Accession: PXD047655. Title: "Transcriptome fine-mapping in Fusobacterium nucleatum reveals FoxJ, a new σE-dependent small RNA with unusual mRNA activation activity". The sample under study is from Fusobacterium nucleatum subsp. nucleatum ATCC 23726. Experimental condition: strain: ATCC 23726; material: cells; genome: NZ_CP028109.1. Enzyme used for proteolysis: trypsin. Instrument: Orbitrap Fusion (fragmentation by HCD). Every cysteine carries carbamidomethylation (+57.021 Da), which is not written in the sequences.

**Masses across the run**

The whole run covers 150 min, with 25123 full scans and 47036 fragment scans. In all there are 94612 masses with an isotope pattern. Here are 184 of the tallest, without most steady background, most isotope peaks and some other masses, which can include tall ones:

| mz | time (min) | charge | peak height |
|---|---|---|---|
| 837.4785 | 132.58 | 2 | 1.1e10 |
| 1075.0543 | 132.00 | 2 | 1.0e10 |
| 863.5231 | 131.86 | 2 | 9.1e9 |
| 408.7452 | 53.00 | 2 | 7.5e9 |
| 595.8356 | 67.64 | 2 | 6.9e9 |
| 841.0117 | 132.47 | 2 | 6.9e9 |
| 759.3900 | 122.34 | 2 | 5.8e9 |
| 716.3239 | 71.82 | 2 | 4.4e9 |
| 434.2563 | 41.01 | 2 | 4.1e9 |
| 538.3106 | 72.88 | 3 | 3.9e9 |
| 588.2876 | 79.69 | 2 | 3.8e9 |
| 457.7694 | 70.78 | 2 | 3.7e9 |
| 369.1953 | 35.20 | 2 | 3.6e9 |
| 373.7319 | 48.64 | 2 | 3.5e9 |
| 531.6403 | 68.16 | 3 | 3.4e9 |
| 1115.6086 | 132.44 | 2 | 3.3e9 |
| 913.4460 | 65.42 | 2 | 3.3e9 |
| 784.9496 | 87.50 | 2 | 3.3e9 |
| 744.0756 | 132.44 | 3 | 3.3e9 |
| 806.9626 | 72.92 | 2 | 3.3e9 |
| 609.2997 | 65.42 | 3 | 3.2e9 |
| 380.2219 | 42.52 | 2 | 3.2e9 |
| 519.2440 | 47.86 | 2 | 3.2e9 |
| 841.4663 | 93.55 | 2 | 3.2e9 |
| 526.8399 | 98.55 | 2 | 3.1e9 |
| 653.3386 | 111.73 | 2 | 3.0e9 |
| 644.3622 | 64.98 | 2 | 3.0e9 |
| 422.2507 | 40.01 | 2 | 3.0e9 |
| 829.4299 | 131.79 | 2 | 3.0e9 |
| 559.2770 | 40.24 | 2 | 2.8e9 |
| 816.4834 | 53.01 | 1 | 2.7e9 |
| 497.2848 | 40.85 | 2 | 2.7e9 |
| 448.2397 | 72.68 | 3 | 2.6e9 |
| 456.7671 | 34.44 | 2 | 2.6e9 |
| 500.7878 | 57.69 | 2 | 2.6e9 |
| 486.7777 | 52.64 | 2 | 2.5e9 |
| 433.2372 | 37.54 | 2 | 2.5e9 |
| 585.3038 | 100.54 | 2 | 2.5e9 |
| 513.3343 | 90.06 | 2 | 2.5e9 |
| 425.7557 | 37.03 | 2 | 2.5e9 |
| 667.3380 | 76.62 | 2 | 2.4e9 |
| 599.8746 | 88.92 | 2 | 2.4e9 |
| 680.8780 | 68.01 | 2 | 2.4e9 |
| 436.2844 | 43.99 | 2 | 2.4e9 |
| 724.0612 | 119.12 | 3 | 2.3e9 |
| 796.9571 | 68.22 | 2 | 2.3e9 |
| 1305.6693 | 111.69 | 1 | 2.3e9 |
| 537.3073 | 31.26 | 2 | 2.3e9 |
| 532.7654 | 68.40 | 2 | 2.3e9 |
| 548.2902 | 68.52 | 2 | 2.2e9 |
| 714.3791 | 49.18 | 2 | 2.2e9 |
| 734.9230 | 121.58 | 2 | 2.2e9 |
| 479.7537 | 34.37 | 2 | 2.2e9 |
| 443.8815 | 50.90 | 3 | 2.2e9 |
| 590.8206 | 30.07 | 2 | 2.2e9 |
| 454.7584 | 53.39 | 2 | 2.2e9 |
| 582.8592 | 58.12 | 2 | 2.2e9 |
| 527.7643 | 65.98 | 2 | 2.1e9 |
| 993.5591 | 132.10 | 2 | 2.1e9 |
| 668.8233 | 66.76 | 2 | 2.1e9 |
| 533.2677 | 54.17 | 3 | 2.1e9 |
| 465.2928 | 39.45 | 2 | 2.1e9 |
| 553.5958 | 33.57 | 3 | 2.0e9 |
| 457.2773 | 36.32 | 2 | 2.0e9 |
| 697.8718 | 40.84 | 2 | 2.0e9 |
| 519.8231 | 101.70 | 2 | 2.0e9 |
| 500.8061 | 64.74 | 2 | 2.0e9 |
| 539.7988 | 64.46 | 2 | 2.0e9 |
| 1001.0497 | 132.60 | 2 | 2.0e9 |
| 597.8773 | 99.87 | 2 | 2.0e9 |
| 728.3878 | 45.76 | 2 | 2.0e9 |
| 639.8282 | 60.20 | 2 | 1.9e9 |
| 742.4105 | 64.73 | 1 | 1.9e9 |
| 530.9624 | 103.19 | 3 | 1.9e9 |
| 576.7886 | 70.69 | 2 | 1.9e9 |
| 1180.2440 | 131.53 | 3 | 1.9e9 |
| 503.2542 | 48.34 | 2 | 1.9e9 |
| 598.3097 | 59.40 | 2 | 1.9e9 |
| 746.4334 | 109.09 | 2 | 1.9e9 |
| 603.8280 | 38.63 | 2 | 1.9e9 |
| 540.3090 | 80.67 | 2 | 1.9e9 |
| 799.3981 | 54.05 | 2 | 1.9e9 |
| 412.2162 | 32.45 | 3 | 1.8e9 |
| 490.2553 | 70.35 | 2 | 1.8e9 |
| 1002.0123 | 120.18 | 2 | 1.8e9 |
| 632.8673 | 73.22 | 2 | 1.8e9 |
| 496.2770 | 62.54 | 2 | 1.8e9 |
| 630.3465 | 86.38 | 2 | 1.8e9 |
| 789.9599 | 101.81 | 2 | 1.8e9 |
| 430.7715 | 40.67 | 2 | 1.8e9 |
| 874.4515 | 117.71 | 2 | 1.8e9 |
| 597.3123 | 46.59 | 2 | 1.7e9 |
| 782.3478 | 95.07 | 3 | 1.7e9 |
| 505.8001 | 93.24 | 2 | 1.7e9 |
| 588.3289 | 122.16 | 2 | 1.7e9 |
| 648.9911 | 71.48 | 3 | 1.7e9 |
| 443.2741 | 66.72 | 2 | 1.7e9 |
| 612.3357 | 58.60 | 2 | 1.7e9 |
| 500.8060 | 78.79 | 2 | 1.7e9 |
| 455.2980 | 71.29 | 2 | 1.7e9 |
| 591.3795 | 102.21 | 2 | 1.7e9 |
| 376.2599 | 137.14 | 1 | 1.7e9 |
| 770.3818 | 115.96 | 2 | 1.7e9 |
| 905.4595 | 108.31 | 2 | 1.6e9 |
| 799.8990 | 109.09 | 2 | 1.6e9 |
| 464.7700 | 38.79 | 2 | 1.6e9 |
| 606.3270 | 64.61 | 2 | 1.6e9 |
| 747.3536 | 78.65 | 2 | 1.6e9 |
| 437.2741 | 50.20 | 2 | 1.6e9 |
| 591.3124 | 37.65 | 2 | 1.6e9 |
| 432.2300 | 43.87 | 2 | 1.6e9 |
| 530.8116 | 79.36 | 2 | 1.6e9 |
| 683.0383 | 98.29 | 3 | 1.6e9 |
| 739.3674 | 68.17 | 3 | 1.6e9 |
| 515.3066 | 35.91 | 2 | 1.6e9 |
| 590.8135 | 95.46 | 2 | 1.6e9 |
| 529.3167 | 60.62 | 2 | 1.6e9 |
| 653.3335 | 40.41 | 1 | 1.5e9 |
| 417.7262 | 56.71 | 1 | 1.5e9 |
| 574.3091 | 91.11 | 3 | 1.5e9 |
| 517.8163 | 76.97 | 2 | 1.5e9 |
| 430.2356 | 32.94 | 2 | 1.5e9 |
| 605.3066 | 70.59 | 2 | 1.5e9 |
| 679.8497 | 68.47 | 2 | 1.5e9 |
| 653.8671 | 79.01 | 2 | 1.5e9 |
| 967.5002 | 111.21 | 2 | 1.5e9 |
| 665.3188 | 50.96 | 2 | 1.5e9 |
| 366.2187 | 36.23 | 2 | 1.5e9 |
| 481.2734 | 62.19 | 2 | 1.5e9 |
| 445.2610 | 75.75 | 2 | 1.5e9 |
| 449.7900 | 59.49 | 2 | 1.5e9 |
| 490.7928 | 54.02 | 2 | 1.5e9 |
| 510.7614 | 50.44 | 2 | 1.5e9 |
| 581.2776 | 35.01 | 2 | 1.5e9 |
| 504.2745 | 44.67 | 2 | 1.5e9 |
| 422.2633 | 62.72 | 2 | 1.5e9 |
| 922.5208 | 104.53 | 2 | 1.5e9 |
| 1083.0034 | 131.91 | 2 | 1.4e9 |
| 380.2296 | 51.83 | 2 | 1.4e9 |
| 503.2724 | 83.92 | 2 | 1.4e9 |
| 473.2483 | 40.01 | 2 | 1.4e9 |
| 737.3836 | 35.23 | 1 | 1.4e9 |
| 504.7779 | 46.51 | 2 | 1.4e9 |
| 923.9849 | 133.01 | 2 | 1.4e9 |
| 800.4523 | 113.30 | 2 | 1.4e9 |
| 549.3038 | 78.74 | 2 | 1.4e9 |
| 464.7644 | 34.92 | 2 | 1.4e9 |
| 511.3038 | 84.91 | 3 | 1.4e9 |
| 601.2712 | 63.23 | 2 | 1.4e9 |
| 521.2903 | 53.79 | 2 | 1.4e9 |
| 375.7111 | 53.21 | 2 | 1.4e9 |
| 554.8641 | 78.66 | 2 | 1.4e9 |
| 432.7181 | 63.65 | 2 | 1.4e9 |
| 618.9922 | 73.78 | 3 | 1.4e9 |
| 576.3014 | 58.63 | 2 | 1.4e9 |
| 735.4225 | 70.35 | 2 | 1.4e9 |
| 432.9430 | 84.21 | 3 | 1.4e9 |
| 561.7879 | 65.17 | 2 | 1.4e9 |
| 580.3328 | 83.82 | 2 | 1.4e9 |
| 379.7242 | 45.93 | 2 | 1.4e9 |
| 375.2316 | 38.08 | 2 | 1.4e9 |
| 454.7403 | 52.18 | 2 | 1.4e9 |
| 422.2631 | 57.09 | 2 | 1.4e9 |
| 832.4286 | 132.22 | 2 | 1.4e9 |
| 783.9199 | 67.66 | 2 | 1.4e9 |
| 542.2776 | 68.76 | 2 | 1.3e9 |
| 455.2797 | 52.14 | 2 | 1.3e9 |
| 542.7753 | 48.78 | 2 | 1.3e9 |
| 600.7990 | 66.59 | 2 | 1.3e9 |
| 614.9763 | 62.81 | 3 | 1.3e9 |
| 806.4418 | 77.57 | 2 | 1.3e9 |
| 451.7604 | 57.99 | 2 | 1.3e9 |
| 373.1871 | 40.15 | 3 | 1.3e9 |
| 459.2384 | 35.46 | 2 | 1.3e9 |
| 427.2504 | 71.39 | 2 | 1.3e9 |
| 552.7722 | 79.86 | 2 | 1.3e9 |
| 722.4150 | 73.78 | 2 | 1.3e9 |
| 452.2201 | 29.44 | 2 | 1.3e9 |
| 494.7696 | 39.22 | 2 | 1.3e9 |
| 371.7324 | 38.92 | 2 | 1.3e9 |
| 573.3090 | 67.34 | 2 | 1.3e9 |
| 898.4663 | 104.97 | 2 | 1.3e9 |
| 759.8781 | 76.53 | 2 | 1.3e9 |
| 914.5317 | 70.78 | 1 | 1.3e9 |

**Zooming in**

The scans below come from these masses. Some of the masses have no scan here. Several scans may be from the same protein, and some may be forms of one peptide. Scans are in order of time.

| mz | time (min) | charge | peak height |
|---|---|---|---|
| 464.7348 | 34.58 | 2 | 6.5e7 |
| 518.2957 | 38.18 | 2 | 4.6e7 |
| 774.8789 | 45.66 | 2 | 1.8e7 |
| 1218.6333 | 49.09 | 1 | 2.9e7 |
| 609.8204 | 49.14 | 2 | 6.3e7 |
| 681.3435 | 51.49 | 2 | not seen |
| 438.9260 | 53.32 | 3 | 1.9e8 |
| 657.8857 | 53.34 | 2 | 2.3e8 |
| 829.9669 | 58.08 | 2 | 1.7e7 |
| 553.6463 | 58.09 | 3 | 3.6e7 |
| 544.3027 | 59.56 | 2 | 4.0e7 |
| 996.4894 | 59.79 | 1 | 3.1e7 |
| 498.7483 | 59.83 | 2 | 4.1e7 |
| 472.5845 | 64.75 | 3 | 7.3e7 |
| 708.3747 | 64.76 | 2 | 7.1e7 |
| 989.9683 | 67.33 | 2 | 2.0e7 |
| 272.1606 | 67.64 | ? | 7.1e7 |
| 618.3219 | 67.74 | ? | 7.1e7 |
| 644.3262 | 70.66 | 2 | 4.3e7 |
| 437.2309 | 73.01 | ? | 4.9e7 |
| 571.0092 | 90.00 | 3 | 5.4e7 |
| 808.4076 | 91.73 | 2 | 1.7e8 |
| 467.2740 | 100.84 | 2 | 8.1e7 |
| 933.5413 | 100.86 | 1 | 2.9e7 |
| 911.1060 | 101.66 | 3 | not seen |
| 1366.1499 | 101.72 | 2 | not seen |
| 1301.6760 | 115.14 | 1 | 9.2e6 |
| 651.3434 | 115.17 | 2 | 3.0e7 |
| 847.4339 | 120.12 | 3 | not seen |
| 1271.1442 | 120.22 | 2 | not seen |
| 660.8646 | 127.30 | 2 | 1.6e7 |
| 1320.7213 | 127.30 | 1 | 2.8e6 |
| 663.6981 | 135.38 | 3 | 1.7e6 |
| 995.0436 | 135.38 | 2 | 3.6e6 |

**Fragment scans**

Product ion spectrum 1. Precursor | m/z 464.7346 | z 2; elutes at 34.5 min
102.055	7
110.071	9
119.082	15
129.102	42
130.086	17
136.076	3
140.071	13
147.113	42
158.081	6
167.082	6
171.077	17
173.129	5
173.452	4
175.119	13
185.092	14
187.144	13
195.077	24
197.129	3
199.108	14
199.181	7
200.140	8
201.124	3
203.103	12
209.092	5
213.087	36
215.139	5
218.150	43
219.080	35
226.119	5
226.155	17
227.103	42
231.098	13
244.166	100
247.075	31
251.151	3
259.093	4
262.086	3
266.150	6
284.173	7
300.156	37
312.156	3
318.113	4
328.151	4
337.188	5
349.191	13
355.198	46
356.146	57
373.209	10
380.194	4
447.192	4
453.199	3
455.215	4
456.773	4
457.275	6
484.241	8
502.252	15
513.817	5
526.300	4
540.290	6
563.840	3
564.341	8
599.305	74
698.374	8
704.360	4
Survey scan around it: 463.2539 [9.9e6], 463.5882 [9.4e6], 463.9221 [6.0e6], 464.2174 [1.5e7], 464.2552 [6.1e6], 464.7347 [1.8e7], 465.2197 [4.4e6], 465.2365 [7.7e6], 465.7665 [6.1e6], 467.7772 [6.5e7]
Rank 1: ETVPEEPK
Confidence: confident
Source protein: DAK2 domain fusion protein YloV (degV, D5REZ9)
Marked peaks: {"102.06": "a1", "129.10": "y1-H2O", "130.09": "y1-NH3", "147.11": "y1", "173.13": "int(TV-CO)", "197.13": "int(VP)", "199.11": "int(PE-CO)", "201.12": "int(TV)", "203.10": "a2", "209.09": "int(PE-H2O)", "213.09": "b2-H2O", "226.16": "y2-H2O", "227.10": "int(PE)", "231.10": "b2", "244.17": "y2", "259.09": "int(EE)", "300.16": "y5++", "312.16": "b3-H2O", "355.20": "y3-H2O", "356.15": "int(PEE)", "373.21": "y3", "453.20": "int(PEEP)", "455.22": "int(VPEE)", "484.24": "y4-H2O", "502.25": "y4", "599.31": "y5", "698.37": "y6"}

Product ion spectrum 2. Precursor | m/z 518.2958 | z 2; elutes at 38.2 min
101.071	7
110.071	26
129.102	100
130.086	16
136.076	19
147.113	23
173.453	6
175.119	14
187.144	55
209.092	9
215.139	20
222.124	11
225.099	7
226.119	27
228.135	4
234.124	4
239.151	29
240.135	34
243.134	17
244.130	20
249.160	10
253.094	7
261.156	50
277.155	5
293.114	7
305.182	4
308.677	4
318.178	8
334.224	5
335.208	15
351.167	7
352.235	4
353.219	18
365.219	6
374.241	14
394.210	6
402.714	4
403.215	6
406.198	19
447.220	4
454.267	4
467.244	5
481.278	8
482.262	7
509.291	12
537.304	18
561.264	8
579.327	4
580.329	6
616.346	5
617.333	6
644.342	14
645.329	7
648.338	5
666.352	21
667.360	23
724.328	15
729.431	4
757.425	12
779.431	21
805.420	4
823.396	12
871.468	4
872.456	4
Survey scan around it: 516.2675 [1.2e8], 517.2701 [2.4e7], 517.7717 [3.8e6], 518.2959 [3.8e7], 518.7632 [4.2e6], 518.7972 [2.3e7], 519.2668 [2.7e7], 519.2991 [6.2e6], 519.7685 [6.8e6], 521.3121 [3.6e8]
Rank 1: QKLEYINK
Confidence: confident
Source protein: DAK2 domain fusion protein YloV (degV, D5REZ9)
Marked peaks: {"101.07": "a1", "129.10": "y1-H2O", "130.09": "y1-NH3", "136.08": "Imm-Y", "147.11": "y1", "215.14": "int(LE-CO)", "228.14": "int(IN)", "239.15": "b2-H2O", "240.14": "b2-NH3", "243.13": "int(LE)", "244.13": "y2-NH3", "249.16": "int(YI-CO)", "261.16": "y2", "277.16": "int(YI)", "293.11": "int(EY)", "352.24": "b3-H2O", "353.22": "b3-NH3", "374.24": "y3", "406.20": "int(LEY)", "454.27": "y7++", "481.28": "b4-H2O", "482.26": "b4-NH3", "509.29": "precursor-H2O++", "537.30": "y4", "644.34": "b5-H2O", "645.33": "b5-NH3", "648.34": "y5-H2O", "666.35": "y5", "757.43": "b6-H2O", "779.43": "y6", "871.47": "b7-H2O", "872.46": "b7-NH3"}

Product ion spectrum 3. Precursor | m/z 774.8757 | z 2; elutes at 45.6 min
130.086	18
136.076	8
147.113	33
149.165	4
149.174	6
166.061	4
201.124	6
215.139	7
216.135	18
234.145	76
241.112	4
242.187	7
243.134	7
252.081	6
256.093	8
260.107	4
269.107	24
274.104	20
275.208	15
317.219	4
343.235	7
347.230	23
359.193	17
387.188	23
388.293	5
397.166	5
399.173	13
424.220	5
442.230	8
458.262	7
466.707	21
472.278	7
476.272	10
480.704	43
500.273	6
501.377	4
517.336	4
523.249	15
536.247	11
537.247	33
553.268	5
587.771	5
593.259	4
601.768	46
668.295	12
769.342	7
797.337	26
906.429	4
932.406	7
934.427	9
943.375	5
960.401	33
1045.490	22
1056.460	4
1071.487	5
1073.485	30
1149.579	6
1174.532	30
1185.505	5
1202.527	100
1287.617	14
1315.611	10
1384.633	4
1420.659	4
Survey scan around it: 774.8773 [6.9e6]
Rank 1: MHQRDEYLEISK
Confidence: confident
Source protein: Putative dipeptidase (pepD2, D5RFX7)
Marked peaks: {"130.09": "y1-NH3", "136.08": "Imm-Y", "147.11": "y1", "201.12": "int(IS)", "215.14": "int(LE-CO)", "216.14": "y2-H2O", "234.15": "y2", "241.11": "a2", "243.13": "int(LE)", "269.11": "b2", "347.23": "y3", "397.17": "b3", "399.17": "b6++", "458.26": "y4-H2O", "476.27": "y4", "480.70": "b7++", "536.25": "b4-NH3", "537.25": "b8++", "553.27": "b4", "593.26": "b9-NH3++", "601.77": "b9++", "668.30": "b5", "769.34": "a6", "797.34": "b6", "932.41": "a7", "943.38": "b7-NH3", "960.40": "b7", "1045.49": "a8", "1056.46": "b8-NH3", "1073.49": "b8", "1174.53": "a9", "1185.51": "b9-NH3", "1202.53": "b9", "1287.62": "a10", "1315.61": "b10", "1384.63": "b11-H2O"}

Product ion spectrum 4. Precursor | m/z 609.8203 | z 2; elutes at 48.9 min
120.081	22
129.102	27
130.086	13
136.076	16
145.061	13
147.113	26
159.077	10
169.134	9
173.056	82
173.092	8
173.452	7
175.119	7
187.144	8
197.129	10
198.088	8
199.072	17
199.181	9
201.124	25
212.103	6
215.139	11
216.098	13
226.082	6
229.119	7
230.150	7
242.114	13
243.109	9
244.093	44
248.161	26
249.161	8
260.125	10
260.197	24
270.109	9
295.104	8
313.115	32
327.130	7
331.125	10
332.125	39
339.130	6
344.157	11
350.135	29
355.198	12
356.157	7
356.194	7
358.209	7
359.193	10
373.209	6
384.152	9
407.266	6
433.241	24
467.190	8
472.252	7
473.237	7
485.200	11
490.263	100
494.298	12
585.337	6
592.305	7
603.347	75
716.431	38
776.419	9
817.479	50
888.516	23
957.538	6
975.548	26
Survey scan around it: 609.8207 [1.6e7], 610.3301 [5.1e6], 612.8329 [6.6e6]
Rank 1: DGASATLIGGQTK
Confidence: confident
Source protein: DAK2 domain fusion protein YloV (degV, D5REZ9)
Marked peaks: {"129.10": "y1-H2O", "130.09": "y1-NH3", "145.06": "a2", "147.11": "y1", "159.08": "int(AS)", "173.06": "b2", "173.09": "int(AT)", "187.14": "int(TL-CO)", "197.13": "int(TL-H2O)", "215.14": "int(TL)", "216.10": "a3", "226.08": "b3-H2O", "230.15": "y2-H2O", "242.11": "int(SAT-H2O)", "243.11": "int(GGQ)", "244.09": "b3", "248.16": "y2", "260.13": "int(SAT)", "313.12": "b4-H2O", "331.13": "b4", "344.16": "int(GGQT)", "356.19": "int(IGGQ)", "358.21": "y3-H2O", "359.19": "y3-NH3", "373.21": "int(SATL)", "384.15": "b5-H2O", "433.24": "y4", "472.25": "y5-H2O", "473.24": "y5-NH3", "485.20": "b6-H2O", "490.26": "y5", "585.34": "y6-H2O", "603.35": "y6", "716.43": "y7", "817.48": "y8", "888.52": "y9", "957.54": "y10-H2O", "975.55": "y10"}

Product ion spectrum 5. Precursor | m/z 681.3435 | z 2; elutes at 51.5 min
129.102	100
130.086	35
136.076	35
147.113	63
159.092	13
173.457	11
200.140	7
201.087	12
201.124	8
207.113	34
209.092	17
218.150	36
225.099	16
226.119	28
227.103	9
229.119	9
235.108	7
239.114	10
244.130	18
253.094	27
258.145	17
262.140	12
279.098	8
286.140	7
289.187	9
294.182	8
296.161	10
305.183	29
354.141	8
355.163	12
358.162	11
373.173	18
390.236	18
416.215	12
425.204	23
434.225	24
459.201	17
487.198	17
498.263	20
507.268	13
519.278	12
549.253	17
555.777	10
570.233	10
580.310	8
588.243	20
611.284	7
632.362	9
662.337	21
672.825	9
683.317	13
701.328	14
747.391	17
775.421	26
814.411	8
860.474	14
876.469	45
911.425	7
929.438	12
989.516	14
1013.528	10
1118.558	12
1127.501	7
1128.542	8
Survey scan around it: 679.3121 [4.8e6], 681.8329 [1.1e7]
Rank 1: DKEEIDIETAAK
Confidence: confident
Source protein: DAK2 domain fusion protein YloV (degV, D5REZ9)
Marked peaks: {"129.10": "y1-H2O", "130.09": "y1-NH3", "147.11": "y1", "200.14": "y2-H2O", "201.12": "y2-NH3", "218.15": "y2", "226.12": "b2-H2O", "227.10": "b2-NH3", "244.13": "b2", "289.19": "y3", "355.16": "b3-H2O", "358.16": "int(EID)", "373.17": "b3", "390.24": "y4", "519.28": "y5", "632.36": "y6", "672.83": "precursor-NH3++", "747.39": "y7", "860.47": "y8", "989.52": "y9", "1118.56": "y10"}
Likely also present: AYDHTLLDESAK [z=2] - b2 235.11, y3 305.18, y4 434.23, b4 487.20, y5 549.25, b5 588.24, y6 662.34, b6 701.33, y7 775.42, b7 814.41, y8 876.47, b8 929.44, y9 1013.53

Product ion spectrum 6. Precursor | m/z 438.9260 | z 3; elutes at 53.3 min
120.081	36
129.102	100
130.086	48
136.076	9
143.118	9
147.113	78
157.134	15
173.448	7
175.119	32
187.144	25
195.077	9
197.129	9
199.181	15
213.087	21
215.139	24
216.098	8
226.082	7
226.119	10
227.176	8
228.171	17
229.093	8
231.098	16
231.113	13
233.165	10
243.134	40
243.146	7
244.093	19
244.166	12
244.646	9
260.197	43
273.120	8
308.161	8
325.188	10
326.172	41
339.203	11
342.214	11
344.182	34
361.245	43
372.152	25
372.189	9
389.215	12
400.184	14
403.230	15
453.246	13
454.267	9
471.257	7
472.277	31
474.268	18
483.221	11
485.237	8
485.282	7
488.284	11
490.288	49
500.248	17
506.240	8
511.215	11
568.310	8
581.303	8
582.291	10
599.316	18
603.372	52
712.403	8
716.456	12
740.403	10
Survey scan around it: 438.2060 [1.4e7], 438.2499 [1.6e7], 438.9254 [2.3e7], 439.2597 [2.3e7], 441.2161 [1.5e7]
Rank 1: VKNEQIIETIK
Confidence: confident
Source protein: Putative dipeptidase (pepD2, D5RFX7)
Marked peaks: {"129.10": "y1-H2O", "130.09": "y1-NH3", "147.11": "y1", "228.17": "b2", "260.20": "y2", "325.19": "b3-NH3", "326.17": "int(IET-H2O)", "342.21": "b3", "344.18": "int(IET)", "361.25": "y3", "372.15": "int(NEQ)", "372.19": "int(KNE)", "453.25": "b4-H2O", "471.26": "b4", "472.28": "y4-H2O", "485.24": "int(NEQI)", "490.29": "y4", "500.25": "int(KNEQ)", "581.30": "b5-H2O", "582.29": "b5-NH3", "599.32": "b5", "603.37": "y5", "712.40": "b6", "716.46": "y6"}

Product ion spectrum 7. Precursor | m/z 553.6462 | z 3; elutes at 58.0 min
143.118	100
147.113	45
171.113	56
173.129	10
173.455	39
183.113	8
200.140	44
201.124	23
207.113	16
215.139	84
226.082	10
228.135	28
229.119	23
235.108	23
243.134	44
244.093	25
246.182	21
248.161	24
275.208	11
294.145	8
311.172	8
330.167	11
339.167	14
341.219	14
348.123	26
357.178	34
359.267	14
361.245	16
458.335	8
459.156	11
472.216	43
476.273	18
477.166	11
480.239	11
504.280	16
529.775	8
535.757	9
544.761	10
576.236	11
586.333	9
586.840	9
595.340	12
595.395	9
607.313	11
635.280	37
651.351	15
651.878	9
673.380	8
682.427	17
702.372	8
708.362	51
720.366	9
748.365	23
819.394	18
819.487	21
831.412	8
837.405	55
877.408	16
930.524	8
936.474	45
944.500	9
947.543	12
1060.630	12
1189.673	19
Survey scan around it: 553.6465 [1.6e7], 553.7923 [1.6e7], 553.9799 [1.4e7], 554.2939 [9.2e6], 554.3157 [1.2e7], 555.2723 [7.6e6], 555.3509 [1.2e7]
Rank 1: IENIEIQHSHVLVK
Confidence: confident
Source protein: DAK2 domain fusion protein YloV (degV, D5REZ9)
Marked peaks: {"147.11": "y1", "215.14": "a2", "243.13": "b2", "246.18": "y2", "339.17": "b3-H2O", "357.18": "b3", "359.27": "y3", "458.34": "y4", "586.33": "y10-H2O++", "586.84": "y10-H2O++ M+1", "595.34": "y10++", "595.40": "y5", "651.88": "y11++", "682.43": "y6", "819.49": "y7", "930.52": "y8-NH3", "947.54": "y8", "1060.63": "y9", "1189.67": "y10"}
Likely also present: AREDYLEQFGGDKK [z=3] - y2 275.21, b4 472.22, y5 504.28, b5 635.28, y6 651.35, b6 748.37, b7 877.41

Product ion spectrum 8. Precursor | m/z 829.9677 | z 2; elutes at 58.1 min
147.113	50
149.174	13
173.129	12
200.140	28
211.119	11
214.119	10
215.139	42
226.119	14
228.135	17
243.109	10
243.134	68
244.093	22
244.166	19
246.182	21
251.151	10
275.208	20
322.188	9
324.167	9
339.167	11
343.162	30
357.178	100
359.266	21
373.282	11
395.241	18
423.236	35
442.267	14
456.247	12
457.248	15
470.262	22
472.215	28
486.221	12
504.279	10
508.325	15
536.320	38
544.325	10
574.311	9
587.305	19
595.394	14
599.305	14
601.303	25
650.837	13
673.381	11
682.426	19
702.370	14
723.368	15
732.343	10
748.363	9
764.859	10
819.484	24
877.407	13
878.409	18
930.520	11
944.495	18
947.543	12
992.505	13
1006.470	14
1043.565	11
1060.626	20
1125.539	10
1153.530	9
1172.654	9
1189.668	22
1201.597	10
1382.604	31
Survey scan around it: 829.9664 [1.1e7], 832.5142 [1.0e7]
The same neutral mass as scan 7, at another charge and at about the same time. The peaks in common include that scan's y2, y3, y5, y6, y7, y8, y9 and y10.
Rank 1: IENIEIQHSHVLVK
Confidence: confident
Source protein: DAK2 domain fusion protein YloV (degV, D5REZ9)
Marked peaks: {"147.11": "y1", "200.14": "int(NI-CO)", "215.14": "a2", "228.14": "int(NI)", "243.13": "b2", "244.09": "int(EN)", "246.18": "y2", "324.17": "int(SHV)", "339.17": "b3-H2O", "357.18": "b3", "359.27": "y3", "442.27": "a4", "470.26": "b4", "486.22": "int(ENIE)", "595.39": "y5", "599.31": "b5", "601.30": "b10++", "650.84": "b11++", "682.43": "y6", "819.48": "y7", "930.52": "y8-NH3", "947.54": "y8", "1060.63": "y9", "1172.65": "y10-NH3", "1189.67": "y10", "1201.60": "b10"}
Likely also present: AREDYLEQFGGDKK [z=2] - y2 275.21, b4 472.22, y5 504.28, b6 748.36, b7 877.41

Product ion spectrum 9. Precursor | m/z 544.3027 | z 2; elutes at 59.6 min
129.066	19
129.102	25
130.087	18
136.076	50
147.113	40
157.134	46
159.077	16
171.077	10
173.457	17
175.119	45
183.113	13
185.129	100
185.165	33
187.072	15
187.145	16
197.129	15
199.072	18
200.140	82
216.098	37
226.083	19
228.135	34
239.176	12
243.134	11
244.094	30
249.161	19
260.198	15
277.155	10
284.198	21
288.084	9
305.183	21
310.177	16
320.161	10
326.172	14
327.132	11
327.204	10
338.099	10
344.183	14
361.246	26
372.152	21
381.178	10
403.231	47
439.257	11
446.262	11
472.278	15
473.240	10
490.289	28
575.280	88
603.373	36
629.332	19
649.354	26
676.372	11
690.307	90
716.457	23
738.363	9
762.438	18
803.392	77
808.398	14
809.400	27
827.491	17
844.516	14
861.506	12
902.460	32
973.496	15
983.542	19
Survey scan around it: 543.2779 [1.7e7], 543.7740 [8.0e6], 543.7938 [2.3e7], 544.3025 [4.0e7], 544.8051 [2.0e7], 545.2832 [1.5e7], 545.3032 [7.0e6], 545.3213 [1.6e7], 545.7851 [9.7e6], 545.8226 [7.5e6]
Relative to scan 6, the neutral mass is about 227.17 Da lighter. Shared peaks include that scan's y1, y2, y3, y4, y5 and y6. Shifted by that mass: scan 6's b4 to 244.09 (b2 here), b5 to 372.15 (b3 here).
Rank 1: NEQIIETIK
Confidence: confident
Source protein: Putative dipeptidase (pepD2, D5RFX7)
Marked peaks: {"129.10": "y1-H2O", "130.09": "y1-NH3", "147.11": "y1", "216.10": "a2", "226.08": "b2-H2O", "244.09": "b2", "260.20": "y2", "326.17": "int(IET-H2O)", "344.18": "int(IET)", "361.25": "y3", "372.15": "b3", "472.28": "y4-H2O", "490.29": "y4", "603.37": "y5", "716.46": "y6", "827.49": "y7-NH3", "844.52": "y7"}
Likely also present: LAVIDGDVER [z=2] - y1 175.12, b2 185.13, b3 284.20, y3 403.23, y5 575.28, y6 690.31, y7 803.39, y8 902.46, y9 973.50

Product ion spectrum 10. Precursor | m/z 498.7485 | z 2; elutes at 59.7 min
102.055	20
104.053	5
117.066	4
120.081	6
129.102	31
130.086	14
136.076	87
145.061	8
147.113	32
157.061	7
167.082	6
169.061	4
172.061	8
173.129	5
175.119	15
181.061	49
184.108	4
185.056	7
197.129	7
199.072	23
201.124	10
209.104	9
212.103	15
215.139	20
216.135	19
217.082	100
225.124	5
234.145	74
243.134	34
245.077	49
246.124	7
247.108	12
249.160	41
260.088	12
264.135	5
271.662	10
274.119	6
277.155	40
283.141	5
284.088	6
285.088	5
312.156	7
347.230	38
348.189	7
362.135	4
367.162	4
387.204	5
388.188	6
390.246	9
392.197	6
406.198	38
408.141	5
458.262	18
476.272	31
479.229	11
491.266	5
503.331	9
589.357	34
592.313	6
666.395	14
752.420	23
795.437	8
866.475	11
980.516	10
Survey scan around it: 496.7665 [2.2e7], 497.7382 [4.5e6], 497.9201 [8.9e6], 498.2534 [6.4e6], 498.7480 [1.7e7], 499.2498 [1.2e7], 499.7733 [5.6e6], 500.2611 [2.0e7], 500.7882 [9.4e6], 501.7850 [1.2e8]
Against scan 3, this peptide measures about 552.25 Da lighter. The peaks in common include that scan's y1, y2, y3 and y4. Moved by the same mass: scan 3's b6 to 245.08 (b2 here), b7 to 408.14 (b3 here).
Rank 1: DEYLEISK
Confidence: confident
Source protein: Putative dipeptidase (pepD2, D5RFX7)
Marked peaks: {"102.06": "Imm-E", "129.10": "y1-H2O", "130.09": "y1-NH3", "136.08": "Imm-Y", "147.11": "y1", "173.13": "int(IS-CO)", "201.12": "int(IS)", "215.14": "int(LE-CO)", "216.14": "y2-H2O", "217.08": "a2", "225.12": "int(LE-H2O)", "234.15": "y2", "243.13": "int(LE)", "245.08": "b2", "249.16": "int(YL-CO)", "277.16": "int(YL)", "347.23": "y3", "388.19": "int(EYL-H2O)", "406.20": "int(EYL)", "408.14": "b3", "458.26": "y4-H2O", "476.27": "y4", "589.36": "y5", "752.42": "y6"}

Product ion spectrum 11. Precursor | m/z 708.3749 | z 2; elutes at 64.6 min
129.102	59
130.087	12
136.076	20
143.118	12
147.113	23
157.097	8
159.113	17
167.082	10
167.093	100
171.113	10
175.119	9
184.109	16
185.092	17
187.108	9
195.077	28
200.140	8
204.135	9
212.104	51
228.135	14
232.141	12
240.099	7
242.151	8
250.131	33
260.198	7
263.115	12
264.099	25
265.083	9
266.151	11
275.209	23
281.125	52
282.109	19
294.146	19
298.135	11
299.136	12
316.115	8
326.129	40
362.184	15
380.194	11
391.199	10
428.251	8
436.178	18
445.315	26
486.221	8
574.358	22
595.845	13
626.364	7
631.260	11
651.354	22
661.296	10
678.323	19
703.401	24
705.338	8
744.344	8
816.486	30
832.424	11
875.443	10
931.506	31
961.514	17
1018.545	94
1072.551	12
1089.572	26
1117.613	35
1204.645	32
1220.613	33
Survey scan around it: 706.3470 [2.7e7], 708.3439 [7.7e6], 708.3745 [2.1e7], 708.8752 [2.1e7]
Rank 1: NPSVSDIEEGLKK
Confidence: confident
Source protein: DAK2 domain fusion protein YloV (degV, D5REZ9)
Marked peaks: {"129.10": "y1-H2O", "130.09": "y1-NH3", "143.12": "int(GL-CO)", "147.11": "y1", "157.10": "int(PS-CO)", "159.11": "int(SV-CO)", "167.08": "int(PS-H2O)", "171.11": "int(GL)", "184.11": "a2", "185.09": "int(PS)", "187.11": "int(SV)", "195.08": "b2-NH3", "212.10": "b2", "275.21": "y2", "281.13": "b3-H2O", "282.11": "b3-NH3", "299.14": "b3", "316.12": "int(EEG)", "380.19": "b4-H2O", "428.25": "int(EGLK)", "445.32": "y4", "486.22": "int(PSVSD)", "574.36": "y5", "651.35": "y12++", "703.40": "y6", "816.49": "y7", "931.51": "y8", "1018.55": "y9", "1117.61": "y10", "1204.65": "y11"}

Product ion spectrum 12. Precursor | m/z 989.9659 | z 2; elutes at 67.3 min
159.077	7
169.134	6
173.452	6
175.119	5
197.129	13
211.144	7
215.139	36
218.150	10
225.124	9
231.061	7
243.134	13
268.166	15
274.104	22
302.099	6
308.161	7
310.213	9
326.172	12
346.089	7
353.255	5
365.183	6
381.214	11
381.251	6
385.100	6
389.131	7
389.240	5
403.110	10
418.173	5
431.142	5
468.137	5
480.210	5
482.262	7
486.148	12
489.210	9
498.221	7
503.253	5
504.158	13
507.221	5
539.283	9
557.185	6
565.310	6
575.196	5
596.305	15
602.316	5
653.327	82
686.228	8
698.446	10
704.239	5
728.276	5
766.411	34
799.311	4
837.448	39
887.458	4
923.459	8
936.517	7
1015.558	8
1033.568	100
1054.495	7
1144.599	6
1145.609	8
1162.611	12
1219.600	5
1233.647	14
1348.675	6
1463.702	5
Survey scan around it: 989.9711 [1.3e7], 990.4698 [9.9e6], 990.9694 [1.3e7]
Rank 1: ELTGDN[+0.9840]DAEPVAIGGGTYAK
Confidence: confident
Source protein: Putative dipeptidase (pepD2, D5RFX7)
Marked peaks: {"159.08": "int(TG)", "169.13": "int(PV-CO)", "197.13": "int(PV)", "215.14": "a2", "218.15": "y2", "225.12": "b2-H2O", "231.06": "int(DN[+0.9840])", "243.13": "b2", "268.17": "int(PVA)", "274.10": "int(TGD)", "302.10": "int(N[+0.9840]DA)", "326.17": "b3-H2O", "346.09": "int(DN[+0.9840]D)", "381.21": "y3", "381.25": "int(PVAI)", "389.13": "int(TGDN[+0.9840])", "403.11": "int(GDN[+0.9840]D)", "431.14": "int(N[+0.9840]DAE)", "482.26": "y4", "498.22": "b5-H2O", "539.28": "y5", "596.31": "y6", "653.33": "y7", "728.28": "b7-H2O", "766.41": "y8", "799.31": "b8-H2O", "837.45": "y9", "936.52": "y10", "1015.56": "y11-H2O", "1033.57": "y11", "1144.60": "y12-H2O", "1145.61": "y12-H2O M+1", "1162.61": "y12", "1233.65": "y13", "1348.68": "y14", "1463.70": "y15"}

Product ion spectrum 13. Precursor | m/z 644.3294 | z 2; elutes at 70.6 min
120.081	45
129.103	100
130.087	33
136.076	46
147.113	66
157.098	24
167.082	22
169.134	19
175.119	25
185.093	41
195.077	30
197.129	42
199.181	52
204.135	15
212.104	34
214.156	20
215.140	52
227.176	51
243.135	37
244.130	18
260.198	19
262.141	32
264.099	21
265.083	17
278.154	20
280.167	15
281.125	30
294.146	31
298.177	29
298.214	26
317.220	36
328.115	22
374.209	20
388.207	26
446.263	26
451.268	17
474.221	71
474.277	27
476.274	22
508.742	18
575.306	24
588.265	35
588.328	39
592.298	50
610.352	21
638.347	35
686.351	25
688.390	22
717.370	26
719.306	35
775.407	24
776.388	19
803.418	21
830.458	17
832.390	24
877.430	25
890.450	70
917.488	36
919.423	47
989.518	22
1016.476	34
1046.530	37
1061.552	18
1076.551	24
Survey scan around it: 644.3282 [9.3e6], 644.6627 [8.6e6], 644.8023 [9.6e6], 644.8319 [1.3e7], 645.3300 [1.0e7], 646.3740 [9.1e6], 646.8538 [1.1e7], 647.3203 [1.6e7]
Relative to scan 11, this peptide measures about 128.09 Da lighter. The peaks in common include scan 11's b2 and y1. Moved by the same mass: that scan's y4 to 317.22 (y3 here), y5 to 446.26 (y4 here), y6 to 575.31 (y5 here), y7 to 688.39 (y6 here), y8 to 803.42 (y7 here).
Rank 1: NPSVSDIEEGLK
Confidence: fairly confident
Source protein: DAK2 domain fusion protein YloV (degV, D5REZ9)
Marked peaks: {"129.10": "y1-H2O", "130.09": "y1-NH3", "147.11": "y1", "195.08": "b2-NH3", "212.10": "b2", "260.20": "y2", "281.13": "b3-H2O", "317.22": "y3", "446.26": "y4", "575.31": "y5", "688.39": "y6", "803.42": "y7", "890.45": "y8", "989.52": "y9", "1076.55": "y10"}
Likely also present: DGVPSIMNPDDK [z=2] - y2 262.14, y4 474.22, y5 588.27, y6 719.31, y7 832.39, y8 919.42, y9 1016.48

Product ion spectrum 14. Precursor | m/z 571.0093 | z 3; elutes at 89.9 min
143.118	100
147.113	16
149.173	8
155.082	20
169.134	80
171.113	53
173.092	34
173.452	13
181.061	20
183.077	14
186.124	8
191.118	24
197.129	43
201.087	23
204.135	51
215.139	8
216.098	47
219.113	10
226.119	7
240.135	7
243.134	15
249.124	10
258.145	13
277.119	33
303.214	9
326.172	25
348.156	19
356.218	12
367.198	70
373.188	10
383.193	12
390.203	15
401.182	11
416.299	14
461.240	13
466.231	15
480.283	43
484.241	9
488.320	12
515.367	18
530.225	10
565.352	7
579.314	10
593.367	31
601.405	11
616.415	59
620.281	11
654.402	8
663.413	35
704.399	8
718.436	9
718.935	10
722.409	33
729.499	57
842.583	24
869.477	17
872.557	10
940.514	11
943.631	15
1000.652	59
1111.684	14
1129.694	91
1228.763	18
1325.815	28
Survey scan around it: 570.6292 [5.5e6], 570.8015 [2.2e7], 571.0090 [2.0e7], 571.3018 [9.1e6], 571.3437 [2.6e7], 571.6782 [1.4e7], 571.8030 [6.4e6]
Rank 1: AVSQPVEGTILTVIRK
Confidence: confident
Source protein: DAK2 domain fusion protein YloV (degV, D5REZ9)
Marked peaks: {"143.12": "a2", "147.11": "y1", "169.13": "int(PV-CO)", "171.11": "b2", "197.13": "int(PV)", "215.14": "int(TI)", "216.10": "int(SQ)", "226.12": "int(QP)", "240.14": "b3-H2O", "258.15": "b3", "303.21": "y2", "326.17": "int(PVE)", "383.19": "int(PVEG)", "416.30": "y3", "466.23": "b5-NH3", "484.24": "int(PVEGT)", "515.37": "y4", "565.35": "y10++", "616.42": "y5", "654.40": "y12-H2O++", "663.41": "y12++", "718.44": "y13-H2O++", "718.94": "y13-H2O++ M+1", "729.50": "y6", "842.58": "y7", "943.63": "y8", "1000.65": "y9", "1111.68": "y10-H2O", "1129.69": "y10", "1228.76": "y11", "1325.82": "y12"}
Likely also present: EAAFEILYGK [z=2] - b2 201.09, y2 204.14, y3 367.20, y4 480.28, y5 593.37, y6 722.41, y7 869.48, y8 940.51

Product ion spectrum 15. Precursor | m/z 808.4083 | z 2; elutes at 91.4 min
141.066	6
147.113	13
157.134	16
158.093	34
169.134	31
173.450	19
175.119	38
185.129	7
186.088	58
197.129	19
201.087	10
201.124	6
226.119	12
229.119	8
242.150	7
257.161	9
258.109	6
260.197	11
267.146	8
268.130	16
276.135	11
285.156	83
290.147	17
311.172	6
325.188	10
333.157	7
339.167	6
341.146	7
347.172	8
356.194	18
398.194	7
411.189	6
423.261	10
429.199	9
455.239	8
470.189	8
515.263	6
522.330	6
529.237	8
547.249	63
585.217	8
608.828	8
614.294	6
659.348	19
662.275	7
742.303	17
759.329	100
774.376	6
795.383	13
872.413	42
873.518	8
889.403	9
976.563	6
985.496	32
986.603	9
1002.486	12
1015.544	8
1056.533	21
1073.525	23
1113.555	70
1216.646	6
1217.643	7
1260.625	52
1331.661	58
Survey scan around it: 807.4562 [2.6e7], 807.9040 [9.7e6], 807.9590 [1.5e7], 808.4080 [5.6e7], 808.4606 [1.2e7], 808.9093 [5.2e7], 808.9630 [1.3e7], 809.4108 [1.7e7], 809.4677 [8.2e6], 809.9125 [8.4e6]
Rank 1: NAVAFGALLPDQEDR
Confidence: confident
Source protein: Putative dipeptidase (pepD2, D5RFX7)
Marked peaks: {"157.13": "int(AL-CO)", "158.09": "a2", "175.12": "y1", "185.13": "int(AL)", "186.09": "b2", "242.15": "int(AVA)", "257.16": "a3", "258.11": "int(QE)", "267.15": "b3-H2O", "268.13": "b3-NH3", "276.14": "int(AFG)", "285.16": "b3", "290.15": "y2", "339.17": "b4-NH3", "341.15": "int(PDQ)", "347.17": "int(AFGA)", "356.19": "b4", "470.19": "int(PDQE)", "529.24": "y4-H2O", "547.25": "y4", "585.22": "int(PDQED)", "614.29": "b7-NH3", "662.28": "y5", "742.30": "y6-NH3", "759.33": "y6", "872.41": "y7", "985.50": "y8", "1056.53": "y9", "1113.56": "y10", "1260.63": "y11", "1331.66": "y12"}

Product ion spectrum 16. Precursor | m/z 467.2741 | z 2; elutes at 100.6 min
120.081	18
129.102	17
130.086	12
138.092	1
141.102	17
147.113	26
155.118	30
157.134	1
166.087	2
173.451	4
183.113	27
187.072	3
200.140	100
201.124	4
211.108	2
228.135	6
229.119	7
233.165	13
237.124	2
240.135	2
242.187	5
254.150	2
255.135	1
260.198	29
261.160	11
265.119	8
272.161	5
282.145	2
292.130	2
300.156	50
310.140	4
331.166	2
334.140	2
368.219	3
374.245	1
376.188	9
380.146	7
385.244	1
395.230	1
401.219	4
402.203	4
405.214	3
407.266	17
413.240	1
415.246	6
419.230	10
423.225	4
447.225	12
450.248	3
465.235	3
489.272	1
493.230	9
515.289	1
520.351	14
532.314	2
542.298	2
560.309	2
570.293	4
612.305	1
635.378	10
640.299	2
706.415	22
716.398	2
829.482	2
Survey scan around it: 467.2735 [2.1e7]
Rank 1: NIADLFLK
Confidence: confident
Source protein: DAK2 domain fusion protein YloV (degV, D5REZ9)
Marked peaks: {"120.08": "Imm-F", "129.10": "y1-H2O", "130.09": "y1-NH3", "147.11": "y1", "187.07": "int(AD)", "200.14": "a2", "201.12": "int(DL-CO)", "211.11": "b2-NH3", "228.14": "b2", "229.12": "int(DL)", "233.17": "int(LF-CO)", "242.19": "y2-H2O", "260.20": "y2", "261.16": "int(LF)", "282.15": "b3-NH3", "300.16": "int(IAD)", "374.25": "int(LFL)", "376.19": "int(DLF)", "407.27": "y3", "413.24": "int(IADL)", "447.23": "int(ADLF)", "489.27": "int(DLFL)", "520.35": "y4", "635.38": "y5", "706.42": "y6"}

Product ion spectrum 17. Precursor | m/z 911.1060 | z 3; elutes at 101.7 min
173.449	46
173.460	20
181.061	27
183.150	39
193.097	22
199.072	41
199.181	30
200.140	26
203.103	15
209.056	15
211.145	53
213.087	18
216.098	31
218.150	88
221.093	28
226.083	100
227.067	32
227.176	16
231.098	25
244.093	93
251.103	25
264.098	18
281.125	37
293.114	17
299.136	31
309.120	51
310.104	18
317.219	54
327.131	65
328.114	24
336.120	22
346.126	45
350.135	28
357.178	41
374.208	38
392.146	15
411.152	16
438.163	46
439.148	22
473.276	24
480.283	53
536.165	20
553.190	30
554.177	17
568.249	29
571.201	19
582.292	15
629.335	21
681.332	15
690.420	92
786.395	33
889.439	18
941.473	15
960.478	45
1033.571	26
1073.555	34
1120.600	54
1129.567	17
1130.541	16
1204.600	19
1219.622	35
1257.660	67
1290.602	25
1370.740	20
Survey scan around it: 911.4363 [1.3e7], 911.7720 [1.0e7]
Rank 1: ENTEDYGYEFLLHSNTQPLYVAK
Confidence: fairly confident
Source protein: Putative dipeptidase (pepD2, D5RFX7)
Marked peaks: {"183.15": "int(PL-CO)", "193.10": "int(YG-CO)", "199.18": "int(LL-CO)", "200.14": "y2-H2O", "203.10": "int(TE-CO)", "211.15": "int(PL)", "213.09": "int(TE-H2O)", "216.10": "a2", "218.15": "y2", "221.09": "int(YG)", "226.08": "b2-H2O", "227.07": "b2-NH3", "227.18": "int(LL)", "231.10": "int(TE)", "244.09": "b2", "293.11": "int(YE)", "317.22": "y3", "327.13": "b3-H2O", "328.11": "b3-NH3", "336.12": "int(DYG)", "346.13": "int(TED)", "350.14": "int(GYE)", "374.21": "int(PLY)", "473.28": "int(PLYV)", "480.28": "y4", "571.20": "b5-H2O", "629.34": "y11++", "690.42": "y6", "1033.57": "y9", "1120.60": "y10", "1129.57": "y19++", "1257.66": "y11", "1370.74": "y12"}

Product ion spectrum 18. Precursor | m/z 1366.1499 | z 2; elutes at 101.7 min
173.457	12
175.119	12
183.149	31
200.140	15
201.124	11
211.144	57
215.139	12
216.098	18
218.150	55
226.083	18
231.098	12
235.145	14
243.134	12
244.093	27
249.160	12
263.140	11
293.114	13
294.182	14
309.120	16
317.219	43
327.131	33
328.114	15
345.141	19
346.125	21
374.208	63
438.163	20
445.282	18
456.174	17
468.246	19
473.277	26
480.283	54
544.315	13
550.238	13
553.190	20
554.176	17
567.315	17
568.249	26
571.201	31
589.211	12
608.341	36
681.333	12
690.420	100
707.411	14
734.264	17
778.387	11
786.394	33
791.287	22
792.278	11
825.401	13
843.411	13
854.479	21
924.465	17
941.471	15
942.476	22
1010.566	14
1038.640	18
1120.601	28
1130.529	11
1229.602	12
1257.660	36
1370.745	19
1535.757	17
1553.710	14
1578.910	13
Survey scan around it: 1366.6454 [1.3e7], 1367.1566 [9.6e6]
Same neutral mass as scan 17, in a different charge state and at about the same time. Shared peaks include scan 17's b2, y2, y3, y4, y6, y10, y11 and y12.
Rank 1: ENTEDYGYEFLLHSNTQPLYVAK
Confidence: fairly confident
Source protein: Putative dipeptidase (pepD2, D5RFX7)
Marked peaks: {"183.15": "int(PL-CO)", "200.14": "y2-H2O", "201.12": "y2-NH3", "211.14": "int(PL)", "216.10": "a2", "218.15": "y2", "226.08": "b2-H2O", "231.10": "int(TE)", "235.15": "int(YV-CO)", "244.09": "b2", "263.14": "int(YV)", "293.11": "int(YE)", "317.22": "y3", "327.13": "b3-H2O", "328.11": "b3-NH3", "345.14": "b3", "346.13": "int(TED)", "374.21": "int(PLY)", "456.17": "b4-H2O", "473.28": "int(PLYV)", "480.28": "y4", "544.32": "int(PLYVA)", "571.20": "b5-H2O", "589.21": "b5", "690.42": "y6", "734.26": "b6-H2O", "791.29": "b7-H2O", "1120.60": "y10", "1257.66": "y11", "1370.75": "y12"}

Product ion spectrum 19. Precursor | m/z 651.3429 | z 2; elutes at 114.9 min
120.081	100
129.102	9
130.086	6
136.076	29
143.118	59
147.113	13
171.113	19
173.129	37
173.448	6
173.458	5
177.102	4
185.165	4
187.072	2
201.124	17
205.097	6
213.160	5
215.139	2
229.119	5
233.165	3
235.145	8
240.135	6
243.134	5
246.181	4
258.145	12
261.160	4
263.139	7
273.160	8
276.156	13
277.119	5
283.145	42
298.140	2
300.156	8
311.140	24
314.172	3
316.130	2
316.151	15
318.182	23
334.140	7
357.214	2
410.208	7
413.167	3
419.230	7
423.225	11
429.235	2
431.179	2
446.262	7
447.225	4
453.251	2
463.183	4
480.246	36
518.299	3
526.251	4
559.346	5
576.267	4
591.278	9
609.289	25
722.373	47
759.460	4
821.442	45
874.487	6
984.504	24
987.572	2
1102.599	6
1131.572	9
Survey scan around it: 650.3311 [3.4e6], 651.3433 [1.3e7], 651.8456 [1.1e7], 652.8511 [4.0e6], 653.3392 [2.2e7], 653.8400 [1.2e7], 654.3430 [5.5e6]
Rank 1: GIFYVLEGFEK
Confidence: confident
Source protein: DAK2 domain fusion protein YloV (degV, D5REZ9)
Marked peaks: {"120.08": "Imm-F", "129.10": "y1-H2O", "130.09": "y1-NH3", "136.08": "Imm-Y", "143.12": "a2", "147.11": "y1", "171.11": "b2", "177.10": "int(GF-CO)", "185.17": "int(VL-CO)", "187.07": "int(EG)", "205.10": "int(GF)", "213.16": "int(VL)", "215.14": "int(LE-CO)", "233.17": "int(IF-CO)", "235.15": "int(YV-CO)", "243.13": "int(LE)", "258.15": "y2-H2O", "261.16": "int(IF)", "263.14": "int(YV)", "276.16": "y2", "277.12": "int(FE)", "283.15": "int(FY-CO)", "300.16": "int(LEG)", "311.14": "int(FY)", "316.13": "int(EGF-H2O)", "318.18": "b3", "334.14": "int(EGF)", "410.21": "int(FYV)", "423.23": "y3", "447.23": "int(LEGF)", "463.18": "int(EGFE)", "480.25": "y4", "591.28": "y5-H2O", "609.29": "y5", "722.37": "y6", "821.44": "y7", "984.50": "y8", "1131.57": "y9"}

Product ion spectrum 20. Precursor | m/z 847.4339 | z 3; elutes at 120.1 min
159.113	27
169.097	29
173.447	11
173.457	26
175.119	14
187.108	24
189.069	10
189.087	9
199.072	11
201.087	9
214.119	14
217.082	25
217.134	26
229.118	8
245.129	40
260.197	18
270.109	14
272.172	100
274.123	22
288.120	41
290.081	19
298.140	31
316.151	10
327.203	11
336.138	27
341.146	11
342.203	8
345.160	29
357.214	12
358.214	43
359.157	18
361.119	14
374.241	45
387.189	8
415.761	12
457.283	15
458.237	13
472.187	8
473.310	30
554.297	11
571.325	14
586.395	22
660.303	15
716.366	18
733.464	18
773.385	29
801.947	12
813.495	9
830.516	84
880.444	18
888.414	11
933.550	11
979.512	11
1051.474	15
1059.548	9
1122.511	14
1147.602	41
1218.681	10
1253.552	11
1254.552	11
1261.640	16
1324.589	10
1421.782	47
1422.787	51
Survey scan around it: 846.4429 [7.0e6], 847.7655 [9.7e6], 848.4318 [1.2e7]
Rank 1: VSEAAMAYDGPKDDFIPFLVNLK
Confidence: confident
Source protein: DAK2 domain fusion protein YloV (degV, D5REZ9)
Marked peaks: {"159.11": "a2", "169.10": "b2-H2O", "187.11": "b2", "260.20": "y2", "270.11": "int(DGP)", "274.12": "int(AAM)", "288.12": "int(SEA)", "298.14": "b3-H2O", "316.15": "b3", "327.20": "int(LVN)", "345.16": "int(AAMA)", "357.21": "y3-NH3", "358.21": "int(FIP)", "359.16": "int(KDD)", "374.24": "y3", "387.19": "b4", "415.76": "y7++", "457.28": "int(PFLV)", "473.31": "y4", "571.33": "int(PFLVN)", "586.40": "y5", "660.30": "b7", "716.37": "int(PKDDFI)", "733.46": "y6", "801.95": "y14++", "813.50": "y7-NH3", "830.52": "y7"}

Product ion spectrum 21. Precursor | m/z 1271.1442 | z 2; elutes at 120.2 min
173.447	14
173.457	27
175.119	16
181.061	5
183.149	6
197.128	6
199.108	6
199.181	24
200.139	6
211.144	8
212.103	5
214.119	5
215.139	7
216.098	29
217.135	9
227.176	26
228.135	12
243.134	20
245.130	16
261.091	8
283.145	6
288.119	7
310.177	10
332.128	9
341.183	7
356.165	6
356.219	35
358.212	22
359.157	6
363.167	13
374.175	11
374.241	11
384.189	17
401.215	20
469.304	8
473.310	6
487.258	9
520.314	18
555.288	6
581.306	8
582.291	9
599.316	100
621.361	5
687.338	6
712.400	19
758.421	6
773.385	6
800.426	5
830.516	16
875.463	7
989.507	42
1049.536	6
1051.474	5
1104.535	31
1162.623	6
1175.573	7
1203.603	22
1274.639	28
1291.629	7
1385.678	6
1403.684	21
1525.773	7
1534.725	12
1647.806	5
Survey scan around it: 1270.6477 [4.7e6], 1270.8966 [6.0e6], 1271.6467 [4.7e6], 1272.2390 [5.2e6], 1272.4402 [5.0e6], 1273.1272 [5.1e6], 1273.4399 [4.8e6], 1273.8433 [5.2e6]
Rank 1: VSEAAMAYDGPKDDFIPFLVNLK via the M+1 peak
Confidence: tentative
Source protein: DAK2 domain fusion protein YloV (degV, D5REZ9), if the peptide is right
Marked peaks: {"374.24": "y3", "473.31": "y4", "830.52": "y7", "1104.54": "y20-NH3++"}

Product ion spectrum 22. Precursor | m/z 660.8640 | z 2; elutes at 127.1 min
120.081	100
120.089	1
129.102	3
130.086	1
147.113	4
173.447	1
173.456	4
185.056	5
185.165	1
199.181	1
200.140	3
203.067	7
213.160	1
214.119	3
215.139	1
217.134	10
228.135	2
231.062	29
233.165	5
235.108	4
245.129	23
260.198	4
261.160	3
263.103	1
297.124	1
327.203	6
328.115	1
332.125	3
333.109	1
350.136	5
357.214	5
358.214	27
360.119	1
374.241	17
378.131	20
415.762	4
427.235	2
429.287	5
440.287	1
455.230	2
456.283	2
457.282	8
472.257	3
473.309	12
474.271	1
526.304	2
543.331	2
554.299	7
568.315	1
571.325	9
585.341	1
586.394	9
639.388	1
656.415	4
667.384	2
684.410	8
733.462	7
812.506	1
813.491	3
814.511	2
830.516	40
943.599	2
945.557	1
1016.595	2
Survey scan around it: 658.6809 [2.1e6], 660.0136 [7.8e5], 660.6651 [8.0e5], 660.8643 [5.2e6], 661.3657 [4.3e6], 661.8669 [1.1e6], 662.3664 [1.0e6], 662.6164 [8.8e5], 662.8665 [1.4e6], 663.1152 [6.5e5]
Relative to scan 20, the neutral mass is about 1219.57 Da lighter. Shared peaks include that scan's y2, y3, y4, y5, y6, y7 and y7++.
Rank 1: DDFIPFLVNLK
Confidence: confident
Source protein: DAK2 domain fusion protein YloV (degV, D5REZ9)
Marked peaks: {"120.08": "Imm-F", "129.10": "y1-H2O", "130.09": "y1-NH3", "147.11": "y1", "185.17": "int(LV-CO)", "200.14": "int(NL-CO)", "203.07": "a2", "213.16": "int(LV)", "214.12": "int(VN)", "217.13": "int(PF-CO)", "228.14": "int(NL)", "231.06": "b2", "233.17": "int(FI-CO)", "235.11": "int(DF-CO)", "245.13": "int(PF)", "260.20": "y2", "261.16": "int(FI)", "263.10": "int(DF)", "327.20": "int(LVN)", "350.14": "a3", "357.21": "y3-NH3", "358.21": "int(FIP)", "360.12": "b3-H2O", "374.24": "y3", "378.13": "b3", "415.76": "y7++", "440.29": "int(LVNL)", "456.28": "y4-NH3", "457.28": "int(PFLV)", "473.31": "y4", "474.27": "int(FLVN)", "571.33": "int(PFLVN)", "586.39": "y5", "684.41": "int(PFLVNL)", "733.46": "y6", "813.49": "y7-NH3", "830.52": "y7", "943.60": "y8"}

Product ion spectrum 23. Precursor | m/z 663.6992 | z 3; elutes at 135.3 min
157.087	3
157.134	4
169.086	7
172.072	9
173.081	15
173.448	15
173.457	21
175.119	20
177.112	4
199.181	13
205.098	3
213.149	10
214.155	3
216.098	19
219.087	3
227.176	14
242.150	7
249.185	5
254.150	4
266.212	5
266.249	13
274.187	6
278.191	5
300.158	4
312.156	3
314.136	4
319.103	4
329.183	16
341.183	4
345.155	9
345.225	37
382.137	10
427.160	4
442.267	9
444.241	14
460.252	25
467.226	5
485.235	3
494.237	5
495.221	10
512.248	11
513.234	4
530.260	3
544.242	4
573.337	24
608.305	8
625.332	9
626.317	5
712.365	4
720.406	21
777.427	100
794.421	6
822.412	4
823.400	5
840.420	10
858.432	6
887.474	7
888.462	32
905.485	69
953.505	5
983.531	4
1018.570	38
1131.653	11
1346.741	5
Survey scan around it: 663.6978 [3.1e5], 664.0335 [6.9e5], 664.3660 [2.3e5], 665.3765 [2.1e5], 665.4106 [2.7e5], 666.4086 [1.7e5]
Rank 1: GNSGTILSQIIQGFLDAVR
Confidence: confident
Source protein: DAK2 domain fusion protein YloV (degV, D5REZ9)
Marked peaks: {"172.07": "b2", "175.12": "y1", "199.18": "int(IL-CO)", "205.10": "int(GF)", "214.16": "int(QI-CO)", "216.10": "int(SQ)", "227.18": "int(IL)", "242.15": "int(QI)", "274.19": "y2", "300.16": "int(LDA)", "329.18": "int(LSQ)", "345.23": "y3", "442.27": "int(ILSQ)", "444.24": "y8-H2O++", "460.25": "y4", "512.25": "b6-H2O", "513.23": "b6-NH3", "530.26": "b6", "573.34": "y5", "625.33": "b7-H2O", "626.32": "b7-NH3", "712.37": "b8-H2O", "720.41": "y6", "777.43": "y7", "840.42": "b9-H2O", "858.43": "b9", "887.47": "y8-H2O", "888.46": "y8-NH3", "905.49": "y8", "953.51": "b10-H2O", "1018.57": "y9", "1131.65": "y10", "1346.74": "y12"}

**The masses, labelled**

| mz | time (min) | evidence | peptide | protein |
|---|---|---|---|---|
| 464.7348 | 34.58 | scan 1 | ETVPEEPK | degV |
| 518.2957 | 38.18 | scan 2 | QKLEYINK | degV |
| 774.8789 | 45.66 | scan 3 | MHQRDEYLEISK | pepD2 |
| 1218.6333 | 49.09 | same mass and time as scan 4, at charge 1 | DGASATLIGGQTK | degV |
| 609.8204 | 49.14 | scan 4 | DGASATLIGGQTK | degV |
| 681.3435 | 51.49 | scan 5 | DKEEIDIETAAK | degV |
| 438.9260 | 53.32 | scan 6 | VKNEQIIETIK | pepD2 |
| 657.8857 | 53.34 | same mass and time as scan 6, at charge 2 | VKNEQIIETIK | pepD2 |
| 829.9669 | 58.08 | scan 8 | IENIEIQHSHVLVK | degV |
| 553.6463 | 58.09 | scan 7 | IENIEIQHSHVLVK | degV |
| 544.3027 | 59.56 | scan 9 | NEQIIETIK | pepD2 |
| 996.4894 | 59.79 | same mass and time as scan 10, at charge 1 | DEYLEISK | pepD2 |
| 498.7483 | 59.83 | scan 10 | DEYLEISK | pepD2 |
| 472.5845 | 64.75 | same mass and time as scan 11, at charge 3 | NPSVSDIEEGLKK | degV |
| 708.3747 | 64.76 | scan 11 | NPSVSDIEEGLKK | degV |
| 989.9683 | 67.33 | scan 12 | ELTGDN[+0.9840]DAEPVAIGGGTYAK | pepD2 |
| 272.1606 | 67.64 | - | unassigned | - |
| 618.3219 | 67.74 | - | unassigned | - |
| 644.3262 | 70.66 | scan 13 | NPSVSDIEEGLK | degV |
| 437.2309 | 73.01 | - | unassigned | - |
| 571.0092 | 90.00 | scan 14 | AVSQPVEGTILTVIRK | degV |
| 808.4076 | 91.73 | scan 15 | NAVAFGALLPDQEDR | pepD2 |
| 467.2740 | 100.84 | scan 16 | NIADLFLK | degV |
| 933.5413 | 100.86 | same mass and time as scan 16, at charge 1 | NIADLFLK | degV |
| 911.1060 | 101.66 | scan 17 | ENTEDYGYEFLLHSNTQPLYVAK | pepD2 |
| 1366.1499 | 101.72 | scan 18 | ENTEDYGYEFLLHSNTQPLYVAK | pepD2 |
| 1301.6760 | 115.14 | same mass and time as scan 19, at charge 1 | GIFYVLEGFEK | degV |
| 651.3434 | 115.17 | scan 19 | GIFYVLEGFEK | degV |
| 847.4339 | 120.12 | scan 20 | VSEAAMAYDGPKDDFIPFLVNLK | degV |
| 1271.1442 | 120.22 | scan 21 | VSEAAMAYDGPKDDFIPFLVNLK via the M+1 peak (uncertain) | degV, if the peptide is right |
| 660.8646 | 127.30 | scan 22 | DDFIPFLVNLK | degV |
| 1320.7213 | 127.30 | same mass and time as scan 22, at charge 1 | DDFIPFLVNLK | degV |
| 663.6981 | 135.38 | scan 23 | GNSGTILSQIIQGFLDAVR | degV |
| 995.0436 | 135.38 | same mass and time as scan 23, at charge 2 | GNSGTILSQIIQGFLDAVR | degV |

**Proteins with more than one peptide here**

- Scans 1, 2, 4, 5, 7, 8, 11, 13, 14, 16, 19, 20, 22 and 23: 13 peptides of DAK2 domain fusion protein YloV (degV, D5REZ9). These scans cover residues 85-115, 127-165, 194-204, 227-234, 304-317, 332-339 and 361-394 of its 845 residues. Scan 21 may belong here too.
- Scans 3, 6, 9, 10, 12, 15, 17 and 18: 7 peptides of Putative dipeptidase (pepD2, D5RFX7). These scans cover residues 339-372, 386-405 and 409-435 of its 452 residues.